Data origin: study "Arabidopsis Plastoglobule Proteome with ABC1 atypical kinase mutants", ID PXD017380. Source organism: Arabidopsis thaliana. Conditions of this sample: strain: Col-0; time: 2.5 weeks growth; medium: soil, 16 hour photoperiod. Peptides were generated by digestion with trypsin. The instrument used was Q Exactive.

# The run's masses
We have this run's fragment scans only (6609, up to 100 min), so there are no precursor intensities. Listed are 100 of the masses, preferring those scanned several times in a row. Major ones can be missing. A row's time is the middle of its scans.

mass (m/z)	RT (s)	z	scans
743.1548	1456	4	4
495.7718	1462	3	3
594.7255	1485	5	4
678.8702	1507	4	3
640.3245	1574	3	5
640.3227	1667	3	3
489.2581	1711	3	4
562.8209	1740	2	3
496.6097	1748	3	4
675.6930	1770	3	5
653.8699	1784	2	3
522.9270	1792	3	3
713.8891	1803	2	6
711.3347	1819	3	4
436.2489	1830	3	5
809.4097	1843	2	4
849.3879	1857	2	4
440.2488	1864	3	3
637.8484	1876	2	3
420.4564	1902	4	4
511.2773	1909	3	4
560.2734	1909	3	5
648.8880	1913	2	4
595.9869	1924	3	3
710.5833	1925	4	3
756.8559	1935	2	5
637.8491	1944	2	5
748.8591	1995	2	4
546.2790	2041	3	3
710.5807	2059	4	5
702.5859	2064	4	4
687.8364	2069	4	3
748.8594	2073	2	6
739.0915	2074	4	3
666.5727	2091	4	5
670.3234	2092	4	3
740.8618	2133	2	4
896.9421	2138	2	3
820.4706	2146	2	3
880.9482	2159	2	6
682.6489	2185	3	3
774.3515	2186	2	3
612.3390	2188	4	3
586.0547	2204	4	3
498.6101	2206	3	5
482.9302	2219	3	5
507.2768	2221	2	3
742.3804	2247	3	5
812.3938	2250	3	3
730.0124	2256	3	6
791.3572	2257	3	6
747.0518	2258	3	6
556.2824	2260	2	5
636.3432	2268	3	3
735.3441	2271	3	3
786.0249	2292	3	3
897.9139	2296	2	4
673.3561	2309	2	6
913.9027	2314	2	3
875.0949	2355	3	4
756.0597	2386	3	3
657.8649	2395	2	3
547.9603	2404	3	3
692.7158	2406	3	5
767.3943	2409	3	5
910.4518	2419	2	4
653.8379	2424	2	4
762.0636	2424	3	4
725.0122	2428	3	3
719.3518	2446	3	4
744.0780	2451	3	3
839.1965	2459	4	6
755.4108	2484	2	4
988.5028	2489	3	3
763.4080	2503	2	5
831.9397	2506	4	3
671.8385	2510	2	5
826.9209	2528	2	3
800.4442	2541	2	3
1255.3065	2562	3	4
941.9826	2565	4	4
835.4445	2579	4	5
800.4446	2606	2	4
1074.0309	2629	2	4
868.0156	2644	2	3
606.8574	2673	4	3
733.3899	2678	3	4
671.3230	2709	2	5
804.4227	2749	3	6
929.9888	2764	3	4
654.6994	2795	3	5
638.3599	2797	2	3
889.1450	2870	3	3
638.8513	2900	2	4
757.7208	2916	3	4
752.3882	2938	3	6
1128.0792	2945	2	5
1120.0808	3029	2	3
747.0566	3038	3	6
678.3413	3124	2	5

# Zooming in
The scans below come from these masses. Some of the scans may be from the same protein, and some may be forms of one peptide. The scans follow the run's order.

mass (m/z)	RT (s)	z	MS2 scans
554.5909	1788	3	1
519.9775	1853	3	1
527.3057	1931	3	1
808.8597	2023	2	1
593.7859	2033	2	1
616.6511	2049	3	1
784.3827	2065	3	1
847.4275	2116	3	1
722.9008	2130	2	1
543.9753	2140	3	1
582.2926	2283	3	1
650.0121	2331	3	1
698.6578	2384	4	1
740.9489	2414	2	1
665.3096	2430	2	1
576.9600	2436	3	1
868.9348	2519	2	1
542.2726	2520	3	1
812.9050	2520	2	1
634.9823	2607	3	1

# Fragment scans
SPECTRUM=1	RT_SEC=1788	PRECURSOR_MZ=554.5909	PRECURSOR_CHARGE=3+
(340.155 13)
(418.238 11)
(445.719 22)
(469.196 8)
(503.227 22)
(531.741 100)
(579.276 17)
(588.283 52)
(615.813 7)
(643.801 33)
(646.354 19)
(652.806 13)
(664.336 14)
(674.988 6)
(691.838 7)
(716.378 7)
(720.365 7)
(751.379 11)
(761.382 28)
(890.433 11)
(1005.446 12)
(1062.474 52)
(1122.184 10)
Assignment: EDLELGDEDEVKDR
Confidence: 99%
Other contenders: none
From: Heat shock protein 90-5, chloroplastic (HSP90-5, Q9SIF2)
Annotation:
y9 2+	531.741
y9	1062.474
y10 2+	588.283
y11-H2O 2+	643.801
y6	761.382
y8 2+	503.227
y7 2+	445.719
y5	646.354
y10-H2O 2+	579.276
y11 2+	652.806
b3-H2O	340.155
y8	1005.446
y3	418.238
y7	890.433
b4-H2O	469.196

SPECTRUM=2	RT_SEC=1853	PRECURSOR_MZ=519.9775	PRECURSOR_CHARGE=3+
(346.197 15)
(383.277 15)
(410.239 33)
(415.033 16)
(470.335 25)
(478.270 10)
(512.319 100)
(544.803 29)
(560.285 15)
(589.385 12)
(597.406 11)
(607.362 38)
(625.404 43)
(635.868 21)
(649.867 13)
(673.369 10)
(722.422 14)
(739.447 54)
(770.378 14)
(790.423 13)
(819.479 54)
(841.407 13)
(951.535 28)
Assignment: RILEINPDHPIIK
Confidence: 99%
Other contenders: none
From: Heat shock protein 90-5, chloroplastic (HSP90-5, Q9SIF2)
Annotation:
b4	512.319
y7	819.479
b6	739.447
b5	625.404
y7 2+	410.239
b9 2+	544.803
b8	951.535
y4	470.335
y11-H2O 2+	635.868
b3	383.277
int. PDHPI	560.285
y6	722.422
b11 2+	649.867
a5	597.406
int. PDHPII	673.369

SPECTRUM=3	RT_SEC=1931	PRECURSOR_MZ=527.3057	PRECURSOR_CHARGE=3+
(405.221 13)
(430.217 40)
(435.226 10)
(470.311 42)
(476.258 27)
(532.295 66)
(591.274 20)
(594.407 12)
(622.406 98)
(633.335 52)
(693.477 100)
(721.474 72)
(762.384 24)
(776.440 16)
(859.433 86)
Assignment: VRPVLGVPETPYPR
Confidence: 90%
Other contenders: none
From: Lipoxygenase 6, chloroplastic (LOX6, Q9CAG3)
Annotation:
a7	693.477
b6	622.406
y7	859.433
b7	721.474
y4	532.295
y5	633.335
y7 2+	430.217
y6	762.384
a6	594.407

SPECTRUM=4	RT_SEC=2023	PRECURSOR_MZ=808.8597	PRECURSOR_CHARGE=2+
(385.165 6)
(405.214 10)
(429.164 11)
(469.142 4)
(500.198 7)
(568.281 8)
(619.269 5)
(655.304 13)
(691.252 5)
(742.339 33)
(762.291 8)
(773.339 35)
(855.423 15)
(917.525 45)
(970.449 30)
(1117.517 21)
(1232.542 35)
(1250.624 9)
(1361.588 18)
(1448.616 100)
Assignment: APSEDFDLSSYNSGK
Confidence: 99%
Other contenders: none
From: Alpha-glucan phosphorylase 1 (PHS1, Q9LIB2)
Annotation:
y13	1448.616
y11	1232.542
y14 2+	773.339
y7	742.339
y9	970.449
y10	1117.517
y12	1361.588
y8	855.423
y6	655.304
int. PSED	429.164
y4	405.214
b7	762.291
y5	568.281
b5	500.198

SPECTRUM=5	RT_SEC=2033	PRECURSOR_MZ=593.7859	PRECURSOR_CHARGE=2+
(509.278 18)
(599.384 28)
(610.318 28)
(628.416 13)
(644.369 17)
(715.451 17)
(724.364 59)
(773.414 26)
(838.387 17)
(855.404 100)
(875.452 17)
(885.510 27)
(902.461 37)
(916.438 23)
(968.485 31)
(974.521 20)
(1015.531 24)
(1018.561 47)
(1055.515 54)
Assignment: MSIMNTAGSFK
Confidence: 99%
Other contenders: none
From: Alpha-glucan phosphorylase 1 (PHS1, Q9LIB2)
Annotation:
y8	855.404
y7	724.364
y10	1055.515
y9	968.485
y6	610.318
y5	509.278
y8-NH3	838.387

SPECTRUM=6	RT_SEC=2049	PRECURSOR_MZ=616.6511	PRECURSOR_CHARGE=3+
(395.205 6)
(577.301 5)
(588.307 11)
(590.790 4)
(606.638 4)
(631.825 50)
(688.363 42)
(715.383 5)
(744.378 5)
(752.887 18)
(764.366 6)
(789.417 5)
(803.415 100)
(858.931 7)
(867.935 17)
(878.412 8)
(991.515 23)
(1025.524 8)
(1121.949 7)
Assignment: LETEISALSDSELRER
Confidence: 99%
Other contenders: none
From: Protein translocase subunit SECA1, chloroplastic (SECA1, Q9SYI0)
Annotation:
y14 2+	803.415
y11 2+	631.825
y12 2+	688.363
y13 2+	752.887
y15 2+	867.935
y10 2+	588.307
y15-H2O 2+	858.931
y6	789.417
b7	744.378

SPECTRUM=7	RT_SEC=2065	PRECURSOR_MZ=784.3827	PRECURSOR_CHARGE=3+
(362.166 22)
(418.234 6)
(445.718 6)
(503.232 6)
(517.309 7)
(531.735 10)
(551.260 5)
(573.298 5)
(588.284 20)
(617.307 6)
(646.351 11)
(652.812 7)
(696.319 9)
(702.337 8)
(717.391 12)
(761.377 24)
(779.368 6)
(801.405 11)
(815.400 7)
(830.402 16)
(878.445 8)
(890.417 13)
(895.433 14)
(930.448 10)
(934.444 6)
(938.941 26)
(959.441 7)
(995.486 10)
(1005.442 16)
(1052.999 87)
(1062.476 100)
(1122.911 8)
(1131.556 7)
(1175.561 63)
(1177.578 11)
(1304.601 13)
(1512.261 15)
Relative to scan 1, the neutral mass is about 689.38 Da heavier. The peaks in common include that scan's y7, y7 2+, y8, y8 2+, y9, y9 2+, y10 2+ and y11 2+.
Assignment: FVDISKEDLELGDEDEVKDR
Confidence: 99%
Other contenders: none
From: Heat shock protein 90-5, chloroplastic (HSP90-5, Q9SIF2)
Annotation:
y9	1062.476
y18 2+	1052.999
y10	1175.561
y16 2+	938.941
y6	761.377
b3	362.166
y10 2+	588.284
y8	1005.442
y15 2+	895.433
y7	890.417
y11	1304.601
b7-H2O	801.405
y5	646.351
y17 2+	995.486
y9 2+	531.735
y18 3+	702.337
y4	517.309
y11 2+	652.812
y8 2+	503.232
b8	934.444
y3	418.234
y7 2+	445.718

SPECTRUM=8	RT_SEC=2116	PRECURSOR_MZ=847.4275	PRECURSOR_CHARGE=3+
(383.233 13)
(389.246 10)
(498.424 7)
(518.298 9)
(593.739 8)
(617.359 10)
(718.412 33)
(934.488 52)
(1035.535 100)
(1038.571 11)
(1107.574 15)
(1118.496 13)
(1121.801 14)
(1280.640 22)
Assignment: VLTSPSIASSTSESSATSETVETLR
Confidence: 90%
Other contenders: none
From: TSK-associating protein 1 (TSA1, F4ICX9)
Annotation:
y9	1035.535
y8	934.488
y6	718.412
y12	1280.640
b4-H2O	383.233
y5	617.359
y3	389.246
y4	518.298

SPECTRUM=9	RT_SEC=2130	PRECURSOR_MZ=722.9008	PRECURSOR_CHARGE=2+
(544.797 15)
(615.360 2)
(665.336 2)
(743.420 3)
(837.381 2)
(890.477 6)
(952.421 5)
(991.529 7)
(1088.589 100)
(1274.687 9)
Assignment: AVSVPTFQQAIQR
Confidence: 99%
Other contenders: none
From: Glycine--tRNA ligase, chloroplastic/mitochondrial 2 (EDD1, Q8L785)
Annotation:
y9	1088.589
y9 2+	544.797
y11	1274.687
y8	991.529
y7	890.477
y6	743.420
y5	615.360

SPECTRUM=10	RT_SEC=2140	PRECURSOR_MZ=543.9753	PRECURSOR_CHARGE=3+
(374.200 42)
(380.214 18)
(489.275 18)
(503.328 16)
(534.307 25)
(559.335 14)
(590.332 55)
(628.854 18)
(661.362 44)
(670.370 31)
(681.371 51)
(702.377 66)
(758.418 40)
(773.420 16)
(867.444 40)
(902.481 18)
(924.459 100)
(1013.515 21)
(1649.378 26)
Assignment: IIM[Oxidation]LLQEVDHFKK
Confidence: 90%
Other contenders: none
From: Glycine--tRNA ligase, chloroplastic/mitochondrial 2 (EDD1, Q8L785)
Annotation:
y11 2+	702.377
y11-CH4SO 2+	670.370
y8-NH3	1013.515
y7	902.481
y10 2+	628.854
y6	773.420
y4	559.335

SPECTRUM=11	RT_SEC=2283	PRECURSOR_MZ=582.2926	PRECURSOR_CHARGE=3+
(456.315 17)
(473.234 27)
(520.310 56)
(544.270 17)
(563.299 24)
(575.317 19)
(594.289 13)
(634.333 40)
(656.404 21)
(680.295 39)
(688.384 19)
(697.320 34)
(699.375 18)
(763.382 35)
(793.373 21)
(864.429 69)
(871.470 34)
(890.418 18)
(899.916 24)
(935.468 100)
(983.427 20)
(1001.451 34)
Assignment: NAGPEDLIATEAM[Oxidation]LQR
Confidence: 90%
Other contenders: none
From: Phosphoglucan, water dikinase, chloroplastic (GWD3, Q6ZY51)
Annotation:
y8	935.468
y7	864.429
y5	634.333
b7-NH3	680.295
y6	763.382
b7	697.320
y8-CH4SO	871.470
y4	563.299
b8-NH3	793.373

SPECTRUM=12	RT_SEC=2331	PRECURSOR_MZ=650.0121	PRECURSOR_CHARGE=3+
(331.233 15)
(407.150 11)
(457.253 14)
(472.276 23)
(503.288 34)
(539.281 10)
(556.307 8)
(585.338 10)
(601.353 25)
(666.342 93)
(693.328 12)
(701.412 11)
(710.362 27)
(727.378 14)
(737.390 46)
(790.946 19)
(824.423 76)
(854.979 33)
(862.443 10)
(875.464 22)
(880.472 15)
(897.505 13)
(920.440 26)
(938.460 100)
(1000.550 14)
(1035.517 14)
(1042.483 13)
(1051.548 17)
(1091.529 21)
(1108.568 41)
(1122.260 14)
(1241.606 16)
Assignment: ALSNAVGNLGLNSAYGDALK
Confidence: 99%
Other contenders: none
From: Alpha-glucan phosphorylase 1 (PHS1, Q9LIB2)
Annotation:
y9	938.460
y6	666.342
y8	824.423
y7	737.390
y11	1108.568
y5	503.288
b8-NH3	710.362
y9-H2O	920.440
y11-NH3	1091.529
y10	1051.548
b10-NH3	880.472
y3	331.233
b8	727.378
b6-NH3	539.281
b6	556.307

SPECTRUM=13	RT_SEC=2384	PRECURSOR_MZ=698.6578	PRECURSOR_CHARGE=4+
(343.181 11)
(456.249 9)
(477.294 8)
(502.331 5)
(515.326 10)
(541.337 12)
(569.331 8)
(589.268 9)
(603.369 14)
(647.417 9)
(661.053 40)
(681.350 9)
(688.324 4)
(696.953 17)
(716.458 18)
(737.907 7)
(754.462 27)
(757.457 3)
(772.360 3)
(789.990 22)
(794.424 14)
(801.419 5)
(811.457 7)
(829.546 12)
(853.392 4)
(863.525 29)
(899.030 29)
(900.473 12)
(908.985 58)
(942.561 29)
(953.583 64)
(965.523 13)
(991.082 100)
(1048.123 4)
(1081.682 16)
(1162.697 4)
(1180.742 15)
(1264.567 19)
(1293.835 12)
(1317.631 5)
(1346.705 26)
Assignment: ILENVELPSAFADVIVKPVNKPVTAK
Confidence: 99%
Other contenders: none
From: Alpha-glucan phosphorylase 1 (PHS1, Q9LIB2)
Annotation:
y19 2+	991.082
y9	953.583
y19 3+	661.053
y18 2+	942.561
y17 2+	899.030
y16 2+	863.525
y14 2+	754.462
y15 2+	789.990
y13 2+	696.953
y10	1081.682
y11	1180.742
b7-NH3	794.424
y12	1293.835
y10 2+	541.337
y5	515.326
int. PSAFAD	589.268
y12 2+	647.417
b6-NH3	681.350
int. LENV	456.249
y9 2+	477.294
b5	569.331
b7	811.457
y7	757.457

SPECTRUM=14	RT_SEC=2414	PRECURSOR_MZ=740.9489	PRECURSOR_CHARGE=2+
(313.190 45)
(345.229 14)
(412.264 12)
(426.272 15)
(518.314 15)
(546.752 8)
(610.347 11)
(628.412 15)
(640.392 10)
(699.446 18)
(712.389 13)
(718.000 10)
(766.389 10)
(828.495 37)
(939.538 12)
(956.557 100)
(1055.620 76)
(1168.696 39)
Assignment: LAQLVQEAALVAVR
Confidence: 99%
Other contenders: none
From: Probable inactive ATP-dependent zinc metalloprotease FTSHI 1, chloroplastic (FTSHI1, O22993)
Annotation:
y9	956.557
y10	1055.620
b3	313.190
y11	1168.696
y8	828.495
y7	699.446
y6	628.412
b4	426.272
y3	345.229
y9-NH3	939.538

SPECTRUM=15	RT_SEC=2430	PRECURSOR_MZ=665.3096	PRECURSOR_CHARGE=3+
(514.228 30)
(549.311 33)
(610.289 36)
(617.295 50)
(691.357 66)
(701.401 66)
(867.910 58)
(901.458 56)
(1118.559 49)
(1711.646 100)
Assignment: M[Oxidation]LEEIEHEFEAASDSLK
Confidence: 60%
Other contenders: something else - 40%
From: TSK-associating protein 1 (TSA1, F4ICX9), if the peptide is right
Annotation:
y7	691.357
y11 2+	617.295
b8 2+	514.228

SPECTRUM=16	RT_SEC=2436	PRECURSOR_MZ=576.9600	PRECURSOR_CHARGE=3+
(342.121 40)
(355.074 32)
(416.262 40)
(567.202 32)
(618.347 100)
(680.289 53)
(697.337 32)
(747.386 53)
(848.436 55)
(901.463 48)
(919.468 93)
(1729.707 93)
Compared with scan 11, this peptide measures about 16.00 Da lighter. Shifted by that mass: that scan's y5 to 618.347, y6 to 747.386, y7 to 848.436, y8 to 919.468.
Assignment: NAGPEDLIATEAMLQR
Confidence: 90%
Other contenders: none
From: Phosphoglucan, water dikinase, chloroplastic (GWD3, Q6ZY51)
Annotation:
y5	618.347
y8	919.468
y7	848.436
b7-NH3	680.289
y6	747.386
y8-H2O	901.463
y3	416.262
b6-NH3	567.202

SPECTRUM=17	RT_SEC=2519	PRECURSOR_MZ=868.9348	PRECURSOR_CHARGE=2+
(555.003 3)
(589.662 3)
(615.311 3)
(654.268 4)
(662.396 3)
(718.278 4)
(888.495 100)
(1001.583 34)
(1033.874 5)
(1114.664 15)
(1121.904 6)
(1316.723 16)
Assignment: GESM[Oxidation]DSLLPEAFAVVR
Confidence: 90%
Other contenders: none
From: Protein translocase subunit SECA1, chloroplastic (SECA1, Q9SYI0)
Annotation:
y8	888.495
y9	1001.583
y12	1316.723
y10	1114.664
b7-H2O	718.278
y6	662.396
int. PEAFAV	615.311

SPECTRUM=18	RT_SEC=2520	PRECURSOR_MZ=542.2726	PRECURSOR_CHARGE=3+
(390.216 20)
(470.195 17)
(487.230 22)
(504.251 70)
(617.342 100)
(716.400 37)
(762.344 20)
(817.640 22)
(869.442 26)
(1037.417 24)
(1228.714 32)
Assignment: QLFEFDEVLNSQR
Confidence: 90%
Other contenders: none
From: Protein translocase subunit SECA1, chloroplastic (SECA1, Q9SYI0)
Annotation:
y5	617.342
y4	504.251
y6	716.400
y4-NH3	487.230
y3	390.216
b6-H2O	762.344

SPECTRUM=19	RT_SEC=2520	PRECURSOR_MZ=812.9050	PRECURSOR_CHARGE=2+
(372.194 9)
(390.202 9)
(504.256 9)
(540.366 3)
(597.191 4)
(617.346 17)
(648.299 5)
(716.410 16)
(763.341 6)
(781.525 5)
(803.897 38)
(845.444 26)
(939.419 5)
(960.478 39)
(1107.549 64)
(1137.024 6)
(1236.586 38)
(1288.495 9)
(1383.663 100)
Same neutral mass as scan 18, in a different charge state and at about the same time. The peaks in common include that scan's y4, y5 and y6.
Assignment: QLFEFDEVLNSQR
Confidence: 99%
Other contenders: none
From: Protein translocase subunit SECA1, chloroplastic (SECA1, Q9SYI0)
Annotation:
y11	1383.663
y9	1107.549
y8	960.478
precursor-H2O 2+	803.897
y10	1236.586
y7	845.444
y5	617.346
y6	716.410
y4	504.256
b3-NH3	372.194
int. LFE	390.202
b6-NH3	763.341
b5-NH3	648.299

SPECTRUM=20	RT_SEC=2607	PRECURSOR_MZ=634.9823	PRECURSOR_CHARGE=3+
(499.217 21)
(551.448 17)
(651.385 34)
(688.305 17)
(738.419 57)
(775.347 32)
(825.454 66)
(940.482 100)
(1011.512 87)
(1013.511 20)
Assignment: QYVWESVADSSSYLIR
Confidence: 90%
Other contenders: none
From: Heat shock protein 90-5, chloroplastic (HSP90-5, Q9SIF2)
Annotation:
y8	940.482
y9	1011.512
y7	825.454
y6	738.419
y5	651.385
b6-H2O	775.347
b5-H2O	688.305

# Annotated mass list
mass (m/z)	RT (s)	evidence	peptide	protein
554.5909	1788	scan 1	EDLELGDEDEVKDR	HSP90-5
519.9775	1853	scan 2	RILEINPDHPIIK	HSP90-5
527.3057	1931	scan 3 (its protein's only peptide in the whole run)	VRPVLGVPETPYPR	LOX6 (rests on one peptide)
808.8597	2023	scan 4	APSEDFDLSSYNSGK	PHS1
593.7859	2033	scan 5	MSIMNTAGSFK	PHS1
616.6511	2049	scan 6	LETEISALSDSELRER	SECA1
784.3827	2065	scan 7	FVDISKEDLELGDEDEVKDR	HSP90-5
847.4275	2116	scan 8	VLTSPSIASSTSESSATSETVETLR	TSA1
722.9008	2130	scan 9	AVSVPTFQQAIQR	EDD1
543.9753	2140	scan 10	IIM[Oxidation]LLQEVDHFKK	EDD1
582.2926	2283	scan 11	NAGPEDLIATEAM[Oxidation]LQR	GWD3
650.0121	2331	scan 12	ALSNAVGNLGLNSAYGDALK	PHS1
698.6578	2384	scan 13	ILENVELPSAFADVIVKPVNKPVTAK	PHS1
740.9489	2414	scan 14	LAQLVQEAALVAVR	FTSHI1
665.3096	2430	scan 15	M[Oxidation]LEEIEHEFEAASDSLK (uncertain)	TSA1, if the peptide is right
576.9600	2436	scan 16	NAGPEDLIATEAMLQR	GWD3
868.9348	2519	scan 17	GESM[Oxidation]DSLLPEAFAVVR	SECA1
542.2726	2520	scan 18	QLFEFDEVLNSQR	SECA1
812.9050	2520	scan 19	QLFEFDEVLNSQR	SECA1
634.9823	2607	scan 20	QYVWESVADSSSYLIR	HSP90-5

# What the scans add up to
- Scans 1, 2, 7 and 20: 4 peptides of Heat shock protein 90-5, chloroplastic (HSP90-5, Q9SIF2). These scans cover residues 223-238, 584-603 and 673-685 of its 780 residues.
- Scans 4, 5, 12 and 13: 4 peptides of Alpha-glucan phosphorylase 1 (PHS1, Q9LIB2). These scans cover residues 163-182, 318-332, 501-526 and 929-939 of its 962 residues.
- Scans 6, 17, 18 and 19: 3 peptides of Protein translocase subunit SECA1, chloroplastic (SECA1, Q9SYI0). These scans cover residues 105-120, 131-146 and 790-802 of its 1022 residues.
- Scans 9 and 10: 2 peptides of Glycine--tRNA ligase, chloroplastic/mitochondrial 2 (EDD1, Q8L785). These scans cover residues 67-79 and 234-246 of its 1067 residues.